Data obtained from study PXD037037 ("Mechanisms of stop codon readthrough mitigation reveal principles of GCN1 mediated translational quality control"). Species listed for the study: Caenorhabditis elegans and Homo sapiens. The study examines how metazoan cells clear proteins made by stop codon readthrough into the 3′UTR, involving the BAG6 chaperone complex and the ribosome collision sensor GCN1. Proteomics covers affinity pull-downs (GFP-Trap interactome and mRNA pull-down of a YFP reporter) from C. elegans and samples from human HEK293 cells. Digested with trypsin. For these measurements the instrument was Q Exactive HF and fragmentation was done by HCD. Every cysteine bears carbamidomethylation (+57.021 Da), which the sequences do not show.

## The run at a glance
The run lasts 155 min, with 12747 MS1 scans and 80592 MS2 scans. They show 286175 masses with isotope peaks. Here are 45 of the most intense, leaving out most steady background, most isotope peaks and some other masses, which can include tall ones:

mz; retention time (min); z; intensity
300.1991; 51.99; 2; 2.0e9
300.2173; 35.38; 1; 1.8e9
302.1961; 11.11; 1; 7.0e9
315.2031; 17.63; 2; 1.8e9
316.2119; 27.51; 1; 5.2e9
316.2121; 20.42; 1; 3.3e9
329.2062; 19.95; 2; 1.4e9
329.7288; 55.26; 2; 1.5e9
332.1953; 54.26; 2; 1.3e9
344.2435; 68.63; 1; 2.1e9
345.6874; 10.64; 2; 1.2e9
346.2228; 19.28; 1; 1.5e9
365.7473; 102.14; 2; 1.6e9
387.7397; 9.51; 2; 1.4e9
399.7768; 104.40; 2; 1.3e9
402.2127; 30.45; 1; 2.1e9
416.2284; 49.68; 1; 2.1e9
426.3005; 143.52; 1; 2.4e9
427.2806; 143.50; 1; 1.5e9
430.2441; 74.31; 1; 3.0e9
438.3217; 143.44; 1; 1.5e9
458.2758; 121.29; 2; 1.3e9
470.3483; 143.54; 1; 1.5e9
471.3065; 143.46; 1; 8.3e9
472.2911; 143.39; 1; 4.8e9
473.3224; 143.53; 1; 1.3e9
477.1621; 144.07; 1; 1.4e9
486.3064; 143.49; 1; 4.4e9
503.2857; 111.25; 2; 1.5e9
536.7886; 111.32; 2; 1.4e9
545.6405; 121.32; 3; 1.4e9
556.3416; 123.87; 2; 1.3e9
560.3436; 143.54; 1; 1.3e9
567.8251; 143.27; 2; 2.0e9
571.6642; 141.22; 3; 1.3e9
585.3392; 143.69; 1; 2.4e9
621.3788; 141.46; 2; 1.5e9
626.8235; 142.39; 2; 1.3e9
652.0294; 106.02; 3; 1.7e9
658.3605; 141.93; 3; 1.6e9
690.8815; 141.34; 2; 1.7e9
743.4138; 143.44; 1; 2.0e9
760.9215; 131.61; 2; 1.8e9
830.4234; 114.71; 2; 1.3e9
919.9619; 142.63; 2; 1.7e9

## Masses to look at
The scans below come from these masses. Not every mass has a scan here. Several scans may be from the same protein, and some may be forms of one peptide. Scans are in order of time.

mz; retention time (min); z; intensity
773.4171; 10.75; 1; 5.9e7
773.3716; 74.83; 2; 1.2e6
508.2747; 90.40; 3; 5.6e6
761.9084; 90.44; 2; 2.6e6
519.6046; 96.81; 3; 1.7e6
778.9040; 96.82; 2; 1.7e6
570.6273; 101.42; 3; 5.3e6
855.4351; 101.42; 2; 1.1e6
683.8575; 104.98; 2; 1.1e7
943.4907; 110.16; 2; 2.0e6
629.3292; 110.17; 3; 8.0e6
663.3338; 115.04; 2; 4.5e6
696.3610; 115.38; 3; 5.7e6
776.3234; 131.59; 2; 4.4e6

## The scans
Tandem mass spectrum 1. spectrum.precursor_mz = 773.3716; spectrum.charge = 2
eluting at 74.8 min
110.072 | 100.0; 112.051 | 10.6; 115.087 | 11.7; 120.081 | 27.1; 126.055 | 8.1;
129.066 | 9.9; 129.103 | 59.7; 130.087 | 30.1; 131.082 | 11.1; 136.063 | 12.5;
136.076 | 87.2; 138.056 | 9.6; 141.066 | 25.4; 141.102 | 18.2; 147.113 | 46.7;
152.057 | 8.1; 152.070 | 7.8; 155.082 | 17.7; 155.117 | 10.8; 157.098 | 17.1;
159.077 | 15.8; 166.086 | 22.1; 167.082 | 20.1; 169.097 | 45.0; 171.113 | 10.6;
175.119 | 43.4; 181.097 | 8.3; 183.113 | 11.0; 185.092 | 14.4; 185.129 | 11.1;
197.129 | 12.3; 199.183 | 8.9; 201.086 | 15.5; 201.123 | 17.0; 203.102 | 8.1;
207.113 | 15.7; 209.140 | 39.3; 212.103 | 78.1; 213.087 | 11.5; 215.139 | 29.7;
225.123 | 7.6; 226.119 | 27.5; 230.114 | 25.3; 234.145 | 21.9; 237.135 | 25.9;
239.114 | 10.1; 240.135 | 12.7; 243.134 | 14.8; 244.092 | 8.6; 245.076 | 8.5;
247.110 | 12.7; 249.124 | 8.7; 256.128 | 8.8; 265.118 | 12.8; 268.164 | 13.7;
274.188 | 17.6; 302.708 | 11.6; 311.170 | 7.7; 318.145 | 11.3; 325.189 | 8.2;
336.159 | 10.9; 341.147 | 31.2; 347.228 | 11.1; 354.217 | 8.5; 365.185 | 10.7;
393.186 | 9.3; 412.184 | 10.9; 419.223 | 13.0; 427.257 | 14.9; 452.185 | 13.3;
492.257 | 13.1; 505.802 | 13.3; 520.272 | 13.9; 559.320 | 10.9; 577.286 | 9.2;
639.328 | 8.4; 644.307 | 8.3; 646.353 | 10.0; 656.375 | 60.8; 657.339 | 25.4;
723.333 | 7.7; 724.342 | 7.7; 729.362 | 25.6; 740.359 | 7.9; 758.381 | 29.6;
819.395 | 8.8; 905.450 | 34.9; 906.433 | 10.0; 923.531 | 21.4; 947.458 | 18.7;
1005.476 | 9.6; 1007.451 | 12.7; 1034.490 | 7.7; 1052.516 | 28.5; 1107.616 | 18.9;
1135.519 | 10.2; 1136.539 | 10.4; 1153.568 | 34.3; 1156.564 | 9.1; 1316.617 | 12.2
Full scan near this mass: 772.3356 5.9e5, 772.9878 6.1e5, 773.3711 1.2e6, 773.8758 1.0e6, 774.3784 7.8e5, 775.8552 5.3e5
Marked peaks: {"147.113": "y1", "234.145": "y2", "419.223": "y4", "520.272": "y5", "657.339": "y6", "758.381": "y7", "905.450": "y8", "1052.516": "y9", "1153.568": "y10", "577.286": "y10²⁺", "1316.617": "y11", "159.077": "b2", "230.114": "b3", "129.103": "y1-H2O", "130.087": "y1-NH3", "639.328": "y6-H2O", "740.359": "y7-H2O", "1136.539": "y10-NH3", "141.066": "b2-H2O", "212.103": "b3-H2O", "131.082": "a2", "318.145": "internal-TAY-H2O", "336.159": "internal-TAY", "110.072": "imm(H)", "120.081": "imm(F)", "136.076": "imm(Y)"}
Likeliest peptide: GTAYTFFTHTNASK
Confidence: high
Source protein: RNA helicase (ddx-17, Q9XUW5)

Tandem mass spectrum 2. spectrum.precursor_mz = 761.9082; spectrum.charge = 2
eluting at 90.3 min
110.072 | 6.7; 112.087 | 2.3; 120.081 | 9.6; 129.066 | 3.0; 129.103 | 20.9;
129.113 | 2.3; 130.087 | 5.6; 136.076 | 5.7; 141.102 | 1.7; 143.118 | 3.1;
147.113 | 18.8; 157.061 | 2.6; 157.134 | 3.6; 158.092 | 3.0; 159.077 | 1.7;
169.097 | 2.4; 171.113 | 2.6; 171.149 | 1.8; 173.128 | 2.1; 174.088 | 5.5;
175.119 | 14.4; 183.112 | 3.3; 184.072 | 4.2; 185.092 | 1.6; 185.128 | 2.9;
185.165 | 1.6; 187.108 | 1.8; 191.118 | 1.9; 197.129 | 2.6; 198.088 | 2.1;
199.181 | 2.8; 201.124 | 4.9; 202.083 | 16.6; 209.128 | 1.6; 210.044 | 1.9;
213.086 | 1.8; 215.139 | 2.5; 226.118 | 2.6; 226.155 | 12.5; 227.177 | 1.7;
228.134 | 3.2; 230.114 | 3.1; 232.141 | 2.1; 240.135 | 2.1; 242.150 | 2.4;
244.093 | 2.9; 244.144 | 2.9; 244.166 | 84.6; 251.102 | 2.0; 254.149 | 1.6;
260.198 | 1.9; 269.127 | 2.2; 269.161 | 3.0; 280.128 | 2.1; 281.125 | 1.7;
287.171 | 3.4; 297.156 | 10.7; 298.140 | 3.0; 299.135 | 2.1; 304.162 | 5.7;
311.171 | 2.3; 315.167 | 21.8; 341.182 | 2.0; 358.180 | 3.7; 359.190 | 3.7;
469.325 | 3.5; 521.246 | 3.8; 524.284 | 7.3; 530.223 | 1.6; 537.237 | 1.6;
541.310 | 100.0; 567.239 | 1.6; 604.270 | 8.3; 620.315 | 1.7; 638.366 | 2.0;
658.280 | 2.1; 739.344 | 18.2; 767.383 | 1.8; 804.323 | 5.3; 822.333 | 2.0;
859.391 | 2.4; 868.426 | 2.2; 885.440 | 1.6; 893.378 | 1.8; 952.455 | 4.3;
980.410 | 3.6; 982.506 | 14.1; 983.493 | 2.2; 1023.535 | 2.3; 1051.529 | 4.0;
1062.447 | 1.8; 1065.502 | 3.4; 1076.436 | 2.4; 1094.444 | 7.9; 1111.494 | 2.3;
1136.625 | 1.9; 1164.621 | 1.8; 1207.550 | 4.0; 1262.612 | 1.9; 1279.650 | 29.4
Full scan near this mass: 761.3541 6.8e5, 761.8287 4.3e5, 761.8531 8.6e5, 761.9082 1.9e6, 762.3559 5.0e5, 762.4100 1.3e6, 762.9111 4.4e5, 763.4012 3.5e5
Marked peaks: {"147.113": "y1", "244.166": "y2", "359.190": "y3", "885.440": "y8", "982.506": "y9", "541.310": "b5", "638.366": "b6", "952.455": "b9", "1051.529": "b10", "1164.621": "b11", "1279.650": "b12", "129.103": "y1-H2O", "130.087": "y1-NH3", "226.155": "y2-H2O", "341.182": "y3-H2O", "868.426": "y8-NH3", "524.284": "b5-NH3", "1262.612": "b12-NH3", "129.113": "a1", "1023.535": "a10", "1136.625": "a11", "143.118": "internal-LG-CO", "171.113": "internal-LG", "185.092": "internal-DP-CO", "213.086": "internal-DP", "112.087": "imm(R-NH3)"}
Likeliest peptide: RLGVDPPCGVLDPK
Confidence: high
Source protein: Major sperm protein 32 (msp-32, P53018) (or a close relative)

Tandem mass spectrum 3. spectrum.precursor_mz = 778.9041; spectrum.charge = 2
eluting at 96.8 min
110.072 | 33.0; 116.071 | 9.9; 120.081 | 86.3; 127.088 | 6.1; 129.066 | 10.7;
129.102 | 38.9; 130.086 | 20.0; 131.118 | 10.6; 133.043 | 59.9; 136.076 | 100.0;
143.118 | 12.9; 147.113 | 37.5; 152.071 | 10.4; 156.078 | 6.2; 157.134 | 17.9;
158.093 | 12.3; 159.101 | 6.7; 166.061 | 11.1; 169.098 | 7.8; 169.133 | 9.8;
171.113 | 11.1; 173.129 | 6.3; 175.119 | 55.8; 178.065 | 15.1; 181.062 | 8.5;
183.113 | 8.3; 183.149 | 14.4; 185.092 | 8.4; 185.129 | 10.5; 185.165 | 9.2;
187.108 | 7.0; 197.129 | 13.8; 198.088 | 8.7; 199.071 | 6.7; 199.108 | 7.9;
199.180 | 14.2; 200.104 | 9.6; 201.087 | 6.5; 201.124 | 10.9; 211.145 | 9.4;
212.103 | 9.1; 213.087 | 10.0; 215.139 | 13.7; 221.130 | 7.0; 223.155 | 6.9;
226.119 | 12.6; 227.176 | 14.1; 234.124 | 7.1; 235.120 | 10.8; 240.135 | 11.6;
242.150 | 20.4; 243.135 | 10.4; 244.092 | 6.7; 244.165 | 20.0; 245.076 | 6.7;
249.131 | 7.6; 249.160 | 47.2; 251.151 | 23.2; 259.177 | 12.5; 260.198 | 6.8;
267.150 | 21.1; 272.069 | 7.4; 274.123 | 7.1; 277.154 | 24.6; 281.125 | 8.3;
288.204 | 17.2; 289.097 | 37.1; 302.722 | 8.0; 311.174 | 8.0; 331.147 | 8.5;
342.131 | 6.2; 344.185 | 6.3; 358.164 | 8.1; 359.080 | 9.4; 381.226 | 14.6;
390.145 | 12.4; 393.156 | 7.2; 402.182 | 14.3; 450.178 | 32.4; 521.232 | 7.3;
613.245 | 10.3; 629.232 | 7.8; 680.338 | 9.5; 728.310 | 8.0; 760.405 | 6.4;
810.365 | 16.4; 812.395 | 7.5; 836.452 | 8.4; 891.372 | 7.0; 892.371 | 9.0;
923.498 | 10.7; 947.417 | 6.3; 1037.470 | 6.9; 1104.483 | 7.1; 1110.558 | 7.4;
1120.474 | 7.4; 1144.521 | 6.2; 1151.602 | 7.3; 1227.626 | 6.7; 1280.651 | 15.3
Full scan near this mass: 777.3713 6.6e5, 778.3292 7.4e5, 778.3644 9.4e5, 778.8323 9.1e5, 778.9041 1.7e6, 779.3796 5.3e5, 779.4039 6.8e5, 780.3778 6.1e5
Marked peaks: {"147.113": "y1", "244.165": "y2", "381.226": "y3", "836.452": "y7", "923.498": "y8", "1151.602": "y10", "1280.651": "y11", "277.154": "b2", "521.232": "b4", "129.102": "y1-H2O", "130.086": "y1-NH3", "947.417": "b8-NH3", "249.160": "a2", "358.164": "internal-LED", "110.072": "imm(H)", "136.076": "imm(Y)"}
Likeliest peptide: YLEDLSENVIHPK
Confidence: high
Source protein: Spindle and kinetochore-associated protein 2 (CELE_F35H10.6, Q20070)

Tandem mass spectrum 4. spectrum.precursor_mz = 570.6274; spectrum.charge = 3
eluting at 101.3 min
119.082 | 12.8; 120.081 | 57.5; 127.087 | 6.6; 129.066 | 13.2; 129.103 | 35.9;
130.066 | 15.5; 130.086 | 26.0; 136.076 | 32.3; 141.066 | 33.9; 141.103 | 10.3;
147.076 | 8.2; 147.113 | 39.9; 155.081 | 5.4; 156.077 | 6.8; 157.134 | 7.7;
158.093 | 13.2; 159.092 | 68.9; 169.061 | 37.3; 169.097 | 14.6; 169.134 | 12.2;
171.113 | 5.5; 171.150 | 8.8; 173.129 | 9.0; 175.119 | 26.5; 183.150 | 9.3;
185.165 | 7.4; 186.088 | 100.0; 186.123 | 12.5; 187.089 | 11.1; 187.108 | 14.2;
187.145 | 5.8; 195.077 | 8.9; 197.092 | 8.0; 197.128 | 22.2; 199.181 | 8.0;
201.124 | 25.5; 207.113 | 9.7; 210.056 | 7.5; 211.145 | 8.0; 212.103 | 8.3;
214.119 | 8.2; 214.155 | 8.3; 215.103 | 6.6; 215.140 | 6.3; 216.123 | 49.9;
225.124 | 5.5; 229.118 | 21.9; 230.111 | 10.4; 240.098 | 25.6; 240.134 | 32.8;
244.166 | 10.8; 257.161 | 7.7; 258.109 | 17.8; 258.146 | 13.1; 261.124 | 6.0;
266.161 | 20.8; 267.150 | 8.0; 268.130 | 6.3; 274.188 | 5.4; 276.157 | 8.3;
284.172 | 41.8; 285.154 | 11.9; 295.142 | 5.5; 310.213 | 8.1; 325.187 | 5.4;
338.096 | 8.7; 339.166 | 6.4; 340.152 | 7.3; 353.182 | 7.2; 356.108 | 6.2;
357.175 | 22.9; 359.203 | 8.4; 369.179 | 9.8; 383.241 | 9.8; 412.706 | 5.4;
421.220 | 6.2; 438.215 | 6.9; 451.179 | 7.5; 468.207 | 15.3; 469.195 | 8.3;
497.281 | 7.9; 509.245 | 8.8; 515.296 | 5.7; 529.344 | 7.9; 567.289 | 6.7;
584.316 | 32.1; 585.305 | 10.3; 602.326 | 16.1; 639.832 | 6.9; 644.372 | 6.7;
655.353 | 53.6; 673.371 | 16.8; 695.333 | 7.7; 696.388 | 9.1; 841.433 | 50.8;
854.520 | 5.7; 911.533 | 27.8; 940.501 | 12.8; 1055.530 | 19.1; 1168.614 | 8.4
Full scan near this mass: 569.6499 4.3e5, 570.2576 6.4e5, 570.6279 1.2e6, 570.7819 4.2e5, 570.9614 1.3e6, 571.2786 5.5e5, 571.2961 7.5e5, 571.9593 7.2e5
Marked peaks: {"147.113": "y1", "284.172": "y2", "383.241": "y3", "497.281": "y4", "584.316": "y5", "841.433": "y7", "421.220": "y7²⁺", "940.501": "y8", "1168.614": "y10", "186.088": "b2", "285.154": "b3", "129.103": "y1-H2O", "130.086": "y1-NH3", "266.161": "y2-H2O", "567.289": "y5-NH3", "412.706": "y7-NH3²⁺", "639.832": "y11-H2O²⁺", "169.061": "b2-NH3", "268.130": "b3-NH3", "158.093": "a2", "257.161": "a3", "339.166": "internal-VEQ-H2O", "357.175": "internal-VEQ", "159.092": "imm(W)", "187.089": "b2 isotope"}
Likeliest peptide: ANVEQLDVWASNVHK
Confidence: high
Source protein: PCI domain-containing protein (rpn-5, Q19324)

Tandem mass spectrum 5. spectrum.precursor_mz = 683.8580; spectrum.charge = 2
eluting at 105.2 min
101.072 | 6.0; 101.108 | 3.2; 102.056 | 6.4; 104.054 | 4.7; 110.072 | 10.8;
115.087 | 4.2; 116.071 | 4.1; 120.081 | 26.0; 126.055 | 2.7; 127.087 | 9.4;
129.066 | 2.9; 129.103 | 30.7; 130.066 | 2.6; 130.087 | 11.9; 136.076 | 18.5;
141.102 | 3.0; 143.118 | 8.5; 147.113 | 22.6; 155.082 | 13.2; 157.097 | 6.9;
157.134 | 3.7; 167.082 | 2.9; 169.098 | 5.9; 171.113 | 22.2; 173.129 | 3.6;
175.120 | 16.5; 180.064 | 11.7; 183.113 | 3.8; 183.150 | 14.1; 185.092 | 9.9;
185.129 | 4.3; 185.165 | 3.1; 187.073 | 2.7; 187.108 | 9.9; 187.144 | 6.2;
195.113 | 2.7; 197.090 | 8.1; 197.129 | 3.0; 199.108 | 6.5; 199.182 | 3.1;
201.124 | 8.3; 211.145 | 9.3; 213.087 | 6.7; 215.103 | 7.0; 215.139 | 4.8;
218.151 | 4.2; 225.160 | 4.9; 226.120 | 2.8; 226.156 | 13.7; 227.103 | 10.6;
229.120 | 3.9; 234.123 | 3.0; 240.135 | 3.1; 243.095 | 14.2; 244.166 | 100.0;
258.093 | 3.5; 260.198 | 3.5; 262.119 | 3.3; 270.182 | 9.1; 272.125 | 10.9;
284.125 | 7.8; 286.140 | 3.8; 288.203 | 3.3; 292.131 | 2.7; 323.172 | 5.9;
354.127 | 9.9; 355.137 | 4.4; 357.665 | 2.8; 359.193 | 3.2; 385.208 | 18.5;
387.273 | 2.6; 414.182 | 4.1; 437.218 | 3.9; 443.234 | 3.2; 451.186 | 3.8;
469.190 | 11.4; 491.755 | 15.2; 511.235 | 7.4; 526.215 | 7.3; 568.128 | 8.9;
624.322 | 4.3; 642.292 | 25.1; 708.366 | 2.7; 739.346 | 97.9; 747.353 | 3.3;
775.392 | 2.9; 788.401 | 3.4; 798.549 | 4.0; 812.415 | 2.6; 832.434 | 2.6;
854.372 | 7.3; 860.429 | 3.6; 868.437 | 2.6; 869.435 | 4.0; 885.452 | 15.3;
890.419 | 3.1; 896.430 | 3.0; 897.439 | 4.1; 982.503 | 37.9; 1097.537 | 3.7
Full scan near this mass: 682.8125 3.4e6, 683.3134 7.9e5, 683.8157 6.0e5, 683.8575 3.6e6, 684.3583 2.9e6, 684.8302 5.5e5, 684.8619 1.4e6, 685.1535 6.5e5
Relative to scan 2, this peptide measures about 156.10 Da lighter. Shared peaks include scan 2's y1, y2, y3, y8 and y9. Shifted by that mass: that scan's b5 to 385.208 (b4 here).
Marked peaks: {"147.113": "y1", "244.166": "y2", "359.193": "y3", "788.401": "y7", "885.452": "y8", "443.234": "y8²⁺", "982.503": "y9", "491.755": "y9²⁺", "1097.537": "y10", "171.113": "b2", "270.182": "b3", "385.208": "b4", "739.346": "b7", "129.103": "y1-H2O", "130.087": "y1-NH3", "226.156": "y2-H2O", "143.118": "a2", "157.097": "internal-GV", "185.092": "internal-DP-CO", "187.108": "internal-VD-CO", "195.113": "internal-PP", "201.124": "internal-LD-CO", "213.087": "internal-DP", "215.103": "internal-VD", "229.120": "internal-LD", "258.093": "internal-PC", "272.125": "internal-GVD", "414.182": "internal-PCGV", "511.235": "internal-PPCGV", "624.322": "internal-PPCGVL", "642.292": "internal-PCGVLD", "101.108": "imm(K)"}
Likeliest peptide: LGVDPPCGVLDPK
Confidence: high
Source protein: Major sperm protein 32 (msp-32, P53018) (or a close relative)

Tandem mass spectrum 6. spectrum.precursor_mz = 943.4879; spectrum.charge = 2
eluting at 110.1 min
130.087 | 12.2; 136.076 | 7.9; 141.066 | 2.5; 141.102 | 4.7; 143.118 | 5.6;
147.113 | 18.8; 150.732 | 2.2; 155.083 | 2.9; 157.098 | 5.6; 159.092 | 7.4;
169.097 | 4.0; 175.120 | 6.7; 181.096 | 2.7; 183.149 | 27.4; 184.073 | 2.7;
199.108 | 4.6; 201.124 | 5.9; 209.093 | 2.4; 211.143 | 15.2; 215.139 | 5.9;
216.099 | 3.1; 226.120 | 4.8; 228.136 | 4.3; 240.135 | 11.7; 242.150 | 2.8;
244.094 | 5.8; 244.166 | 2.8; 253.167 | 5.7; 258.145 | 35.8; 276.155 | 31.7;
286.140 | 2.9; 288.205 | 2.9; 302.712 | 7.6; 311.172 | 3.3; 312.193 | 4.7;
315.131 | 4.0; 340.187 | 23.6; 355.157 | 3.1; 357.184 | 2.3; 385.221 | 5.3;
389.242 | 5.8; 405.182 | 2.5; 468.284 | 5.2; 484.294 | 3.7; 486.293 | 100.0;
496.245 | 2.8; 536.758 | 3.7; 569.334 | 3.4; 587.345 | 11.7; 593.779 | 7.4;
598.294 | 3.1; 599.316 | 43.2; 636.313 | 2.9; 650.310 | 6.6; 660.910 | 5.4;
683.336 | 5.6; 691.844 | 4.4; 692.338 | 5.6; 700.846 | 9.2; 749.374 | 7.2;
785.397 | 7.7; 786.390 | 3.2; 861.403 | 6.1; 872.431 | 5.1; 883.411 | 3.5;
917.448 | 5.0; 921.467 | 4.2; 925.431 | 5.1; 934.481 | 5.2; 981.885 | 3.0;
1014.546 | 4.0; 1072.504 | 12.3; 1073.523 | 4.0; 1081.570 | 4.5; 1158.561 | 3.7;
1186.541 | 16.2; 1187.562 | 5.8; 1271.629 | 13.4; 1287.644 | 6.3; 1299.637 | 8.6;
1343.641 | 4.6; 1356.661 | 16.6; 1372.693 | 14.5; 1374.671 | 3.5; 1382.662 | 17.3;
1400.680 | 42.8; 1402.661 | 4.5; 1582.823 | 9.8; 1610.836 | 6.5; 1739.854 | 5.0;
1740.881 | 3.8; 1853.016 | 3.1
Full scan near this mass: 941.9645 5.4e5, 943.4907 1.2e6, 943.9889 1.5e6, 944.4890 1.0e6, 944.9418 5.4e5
Marked peaks: {"147.113": "y1", "276.155": "y2", "389.242": "y3", "486.293": "y4", "587.345": "y5", "1014.546": "y9", "1287.644": "y11", "385.221": "b3", "484.294": "b4", "599.316": "b5", "785.397": "b6", "872.431": "b7", "1072.504": "b9", "536.758": "b9²⁺", "1186.541": "b10", "593.779": "b10²⁺", "1299.637": "b11", "650.310": "b11²⁺", "1400.680": "b12", "700.846": "b12²⁺", "749.374": "b13²⁺", "1610.836": "b14", "1739.854": "b15", "130.087": "y1-NH3", "258.145": "y2-H2O", "468.284": "y4-H2O", "569.334": "y5-H2O", "253.167": "b2-NH3", "1382.662": "b12-H2O", "691.844": "b12-H2O²⁺", "692.338": "b12-NH3²⁺", "1158.561": "a10", "1372.693": "a12", "1582.823": "a14", "934.481": "prec-H2O²⁺", "181.096": "internal-TP-H2O", "183.149": "internal-PI-CO", "199.108": "internal-TP", "211.143": "internal-PI", "215.139": "internal-LT", "216.099": "internal-EN-CO", "228.136": "internal-NL", "244.094": "internal-EN", "312.193": "internal-LTP", "315.131": "internal-AEN", "340.187": "internal-PIE", "159.092": "imm(W)"}
Likeliest peptide: LRDVDWSAENLTPIEK
Confidence: high
Source protein: RNA helicase (ddx-17, Q9XUW5)

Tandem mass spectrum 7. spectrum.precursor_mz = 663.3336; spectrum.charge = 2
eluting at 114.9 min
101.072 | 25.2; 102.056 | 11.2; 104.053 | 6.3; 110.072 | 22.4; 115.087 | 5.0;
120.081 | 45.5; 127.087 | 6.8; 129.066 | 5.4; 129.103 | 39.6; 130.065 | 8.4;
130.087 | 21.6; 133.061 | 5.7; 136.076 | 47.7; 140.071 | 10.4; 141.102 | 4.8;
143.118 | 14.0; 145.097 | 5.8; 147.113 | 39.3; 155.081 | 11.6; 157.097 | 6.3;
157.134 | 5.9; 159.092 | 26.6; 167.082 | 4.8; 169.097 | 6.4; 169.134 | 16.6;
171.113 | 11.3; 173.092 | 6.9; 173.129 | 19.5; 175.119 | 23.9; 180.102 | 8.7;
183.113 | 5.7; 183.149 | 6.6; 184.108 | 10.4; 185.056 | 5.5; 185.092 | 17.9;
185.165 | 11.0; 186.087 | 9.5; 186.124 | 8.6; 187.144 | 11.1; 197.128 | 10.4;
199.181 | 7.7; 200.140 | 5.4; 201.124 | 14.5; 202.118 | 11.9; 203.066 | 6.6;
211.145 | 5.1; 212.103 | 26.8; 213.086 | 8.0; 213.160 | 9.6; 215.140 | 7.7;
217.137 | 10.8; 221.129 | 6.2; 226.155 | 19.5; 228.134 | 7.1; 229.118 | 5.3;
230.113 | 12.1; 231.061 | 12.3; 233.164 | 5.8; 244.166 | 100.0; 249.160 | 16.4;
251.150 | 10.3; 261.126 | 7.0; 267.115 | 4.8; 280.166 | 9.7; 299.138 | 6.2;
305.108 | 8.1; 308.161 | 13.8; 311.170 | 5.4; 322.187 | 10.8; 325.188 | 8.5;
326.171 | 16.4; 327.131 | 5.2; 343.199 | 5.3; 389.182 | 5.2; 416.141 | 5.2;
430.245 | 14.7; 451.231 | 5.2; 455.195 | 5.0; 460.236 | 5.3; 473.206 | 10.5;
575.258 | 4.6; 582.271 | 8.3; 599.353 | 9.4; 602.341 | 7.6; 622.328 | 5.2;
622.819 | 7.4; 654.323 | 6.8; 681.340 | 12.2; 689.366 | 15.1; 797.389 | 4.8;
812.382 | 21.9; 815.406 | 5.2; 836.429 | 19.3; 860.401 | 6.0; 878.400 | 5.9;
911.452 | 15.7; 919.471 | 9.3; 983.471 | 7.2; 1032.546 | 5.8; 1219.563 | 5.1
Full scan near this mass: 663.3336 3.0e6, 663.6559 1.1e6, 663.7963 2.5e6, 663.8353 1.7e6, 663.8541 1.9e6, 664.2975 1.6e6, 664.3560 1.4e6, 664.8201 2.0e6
Marked peaks: {"147.113": "y1", "244.166": "y2", "430.245": "y3", "602.341": "y5", "689.366": "y6", "836.429": "y7", "983.471": "y8", "230.113": "b2", "343.199": "b3", "129.103": "y1-H2O", "130.087": "y1-NH3", "226.155": "y2-H2O", "919.471": "y8-CH4SO", "1032.546": "y9-CH4SO", "212.103": "b2-H2O", "213.086": "b2-NH3", "325.188": "b3-H2O", "326.171": "b3-NH3", "473.206": "b4-NH3", "878.400": "b8-H2O", "101.072": "a1", "202.118": "a2", "654.323": "prec-H2O²⁺", "104.053": "imm(M)", "120.081": "imm(F)", "159.092": "imm(W)"}
Likeliest peptide: QTLM[Oxidation]FSATWPK
Confidence: high
Source protein: RNA helicase (ddx-17, Q9XUW5)
Probable co-eluting peptide: DDGQVMVMEFR, 2+, precursor 663.80. Ions: y1 175.119, b2 231.061, y2 322.187, b4 416.141, y3 451.231, y4 582.271, y5 681.340, y6 812.382, y7 911.452

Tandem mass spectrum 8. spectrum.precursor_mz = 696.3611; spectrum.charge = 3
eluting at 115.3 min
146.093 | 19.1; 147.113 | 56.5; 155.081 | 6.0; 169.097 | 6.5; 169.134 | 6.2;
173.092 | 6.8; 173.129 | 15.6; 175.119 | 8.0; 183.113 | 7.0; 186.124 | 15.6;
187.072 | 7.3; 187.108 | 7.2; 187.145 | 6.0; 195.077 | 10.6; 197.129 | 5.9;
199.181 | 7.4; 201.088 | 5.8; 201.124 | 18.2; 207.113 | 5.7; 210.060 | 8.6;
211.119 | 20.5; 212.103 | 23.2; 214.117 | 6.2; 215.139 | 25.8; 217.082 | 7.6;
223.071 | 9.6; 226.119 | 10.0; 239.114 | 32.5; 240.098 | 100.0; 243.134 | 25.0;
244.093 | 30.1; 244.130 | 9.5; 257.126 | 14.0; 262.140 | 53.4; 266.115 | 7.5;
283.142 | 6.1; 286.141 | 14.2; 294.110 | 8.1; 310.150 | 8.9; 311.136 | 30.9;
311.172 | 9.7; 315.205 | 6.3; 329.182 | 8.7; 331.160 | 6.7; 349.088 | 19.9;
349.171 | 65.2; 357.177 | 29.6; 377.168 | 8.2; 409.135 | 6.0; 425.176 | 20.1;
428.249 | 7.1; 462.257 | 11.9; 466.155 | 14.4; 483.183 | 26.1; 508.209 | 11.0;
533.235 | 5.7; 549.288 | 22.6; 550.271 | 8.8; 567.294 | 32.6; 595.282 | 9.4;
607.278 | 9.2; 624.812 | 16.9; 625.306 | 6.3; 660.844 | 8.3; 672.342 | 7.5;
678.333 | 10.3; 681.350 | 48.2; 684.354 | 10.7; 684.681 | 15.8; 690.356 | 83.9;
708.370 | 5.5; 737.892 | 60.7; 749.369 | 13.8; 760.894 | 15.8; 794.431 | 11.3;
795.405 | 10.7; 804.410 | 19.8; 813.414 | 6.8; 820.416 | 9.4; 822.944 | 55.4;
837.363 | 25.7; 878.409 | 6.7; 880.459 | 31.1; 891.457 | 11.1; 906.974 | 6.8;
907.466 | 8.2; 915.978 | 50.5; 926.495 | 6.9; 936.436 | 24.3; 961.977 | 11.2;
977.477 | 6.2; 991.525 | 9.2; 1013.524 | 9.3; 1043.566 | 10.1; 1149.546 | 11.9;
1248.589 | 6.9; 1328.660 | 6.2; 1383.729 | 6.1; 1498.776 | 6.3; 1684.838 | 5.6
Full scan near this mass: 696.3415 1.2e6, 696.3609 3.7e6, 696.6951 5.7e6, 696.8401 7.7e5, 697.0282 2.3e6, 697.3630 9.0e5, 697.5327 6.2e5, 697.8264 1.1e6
Marked peaks: {"147.113": "y1", "262.140": "y2", "349.171": "y3", "462.257": "y4", "549.288": "y5", "678.333": "y6", "749.369": "y7", "878.409": "y8", "977.477": "y9", "567.294": "y10²⁺", "624.812": "y11²⁺", "681.350": "y12²⁺", "737.892": "y13²⁺", "794.431": "y14²⁺", "822.944": "y15²⁺", "880.459": "y16²⁺", "915.978": "y17²⁺", "257.126": "b2", "813.414": "b15²⁺", "244.130": "y2-H2O", "331.160": "y3-H2O", "672.342": "y12-H2O²⁺", "906.974": "y17-H2O²⁺", "907.466": "y17-NH3²⁺", "239.114": "b2-H2O", "240.098": "b2-NH3", "310.150": "b3-H2O", "311.136": "b3-NH3", "425.176": "b4-H2O", "483.183": "b5-NH3", "595.282": "b6-H2O", "708.370": "b7-H2O", "660.844": "b12-H2O²⁺", "760.894": "b14-H2O²⁺", "804.410": "b15-H2O²⁺", "961.977": "b18-H2O²⁺", "690.356": "prec-H2O³⁺", "173.092": "internal-EA-CO", "173.129": "internal-SL-CO", "183.113": "internal-SL-H2O", "187.072": "internal-AD", "201.088": "internal-EA", "201.124": "internal-SL", "217.082": "internal-ES", "244.093": "internal-ADG", "286.141": "internal-DGL"}
Likeliest peptide: QQADGLIIDRVEAESLSDK
Confidence: high
Source protein: PDZ domain-containing protein (CELE_ZK1321.4, G5EDL9)
Probable co-eluting peptide: IENVVTEVMDDK, 2+, precursor 696.34. Ions: b2 243.134, b3 357.177, y3 377.168, y4 508.209, y5 607.278, y7 837.363, y8 936.436, y10 1149.546

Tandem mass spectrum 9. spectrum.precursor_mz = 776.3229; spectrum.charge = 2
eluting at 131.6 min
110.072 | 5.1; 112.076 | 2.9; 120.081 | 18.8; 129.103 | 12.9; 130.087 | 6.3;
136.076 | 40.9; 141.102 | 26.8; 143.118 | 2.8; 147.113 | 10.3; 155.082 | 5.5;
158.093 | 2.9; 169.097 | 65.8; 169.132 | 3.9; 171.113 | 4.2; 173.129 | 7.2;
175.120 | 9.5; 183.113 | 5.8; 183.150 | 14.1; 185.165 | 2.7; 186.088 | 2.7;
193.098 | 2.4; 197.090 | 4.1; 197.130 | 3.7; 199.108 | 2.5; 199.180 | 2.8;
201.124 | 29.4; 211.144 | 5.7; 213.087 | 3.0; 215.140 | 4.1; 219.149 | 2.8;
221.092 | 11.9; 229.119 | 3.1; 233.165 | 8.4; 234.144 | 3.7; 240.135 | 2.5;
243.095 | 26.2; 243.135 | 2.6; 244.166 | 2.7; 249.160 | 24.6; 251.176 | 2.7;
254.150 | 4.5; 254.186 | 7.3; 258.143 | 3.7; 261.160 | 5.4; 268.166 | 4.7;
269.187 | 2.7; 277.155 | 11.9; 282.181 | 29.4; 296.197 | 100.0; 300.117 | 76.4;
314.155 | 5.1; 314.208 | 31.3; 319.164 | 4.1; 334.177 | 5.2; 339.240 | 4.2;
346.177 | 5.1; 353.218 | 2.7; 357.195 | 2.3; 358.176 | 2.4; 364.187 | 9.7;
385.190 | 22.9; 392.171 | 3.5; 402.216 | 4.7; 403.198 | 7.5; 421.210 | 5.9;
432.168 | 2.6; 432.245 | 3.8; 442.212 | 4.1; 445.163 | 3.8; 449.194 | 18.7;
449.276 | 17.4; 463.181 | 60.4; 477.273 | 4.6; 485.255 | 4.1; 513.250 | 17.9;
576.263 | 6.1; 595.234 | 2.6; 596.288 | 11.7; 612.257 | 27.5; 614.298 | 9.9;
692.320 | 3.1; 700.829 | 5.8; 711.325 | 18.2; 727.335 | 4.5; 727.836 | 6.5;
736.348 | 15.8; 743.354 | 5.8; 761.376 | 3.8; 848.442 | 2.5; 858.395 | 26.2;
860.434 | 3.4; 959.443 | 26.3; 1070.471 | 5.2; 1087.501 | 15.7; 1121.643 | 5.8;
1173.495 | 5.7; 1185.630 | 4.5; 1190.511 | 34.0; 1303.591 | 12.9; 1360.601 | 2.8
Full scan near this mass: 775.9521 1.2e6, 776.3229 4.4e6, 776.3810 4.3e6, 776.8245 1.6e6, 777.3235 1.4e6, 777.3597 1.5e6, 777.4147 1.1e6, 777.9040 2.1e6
Marked peaks: no ion series assigned
Likeliest peptide: no peptide assigned

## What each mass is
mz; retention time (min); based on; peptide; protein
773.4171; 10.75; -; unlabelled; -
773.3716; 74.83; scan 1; GTAYTFFTHTNASK; ddx-17
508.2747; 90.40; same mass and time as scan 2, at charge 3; RLGVDPPCGVLDPK; msp-32 (or a close relative)
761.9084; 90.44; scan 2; RLGVDPPCGVLDPK; msp-32 (or a close relative)
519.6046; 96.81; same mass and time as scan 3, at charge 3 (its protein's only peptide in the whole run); YLEDLSENVIHPK; Spindle and kinetochore-associated protein 2 (Q20070) (rests on one peptide)
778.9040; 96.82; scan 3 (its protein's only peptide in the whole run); YLEDLSENVIHPK; Spindle and kinetochore-associated protein 2 (Q20070) (rests on one peptide)
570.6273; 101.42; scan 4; ANVEQLDVWASNVHK; rpn-5
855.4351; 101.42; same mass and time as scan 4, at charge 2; ANVEQLDVWASNVHK; rpn-5
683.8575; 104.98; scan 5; LGVDPPCGVLDPK; msp-32 (or a close relative)
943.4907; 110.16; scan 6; LRDVDWSAENLTPIEK; ddx-17
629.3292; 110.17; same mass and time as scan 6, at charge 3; LRDVDWSAENLTPIEK; ddx-17
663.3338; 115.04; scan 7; QTLM[Oxidation]FSATWPK; ddx-17
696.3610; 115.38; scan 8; QQADGLIIDRVEAESLSDK; PDZ domain-containing protein (G5EDL9)
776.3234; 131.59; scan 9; unlabelled; -

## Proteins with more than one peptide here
- Scans 1, 6 and 7: 3 peptides of RNA helicase (ddx-17, Q9XUW5). These scans cover residues 77-92, 309-319 and 474-487 of its 561 residues.
- Scans 2 and 5: 2 peptides of Major sperm protein 32 (msp-32, P53018). These scans cover residues 116-129 of its 190 residues. Each could also come from a close relative.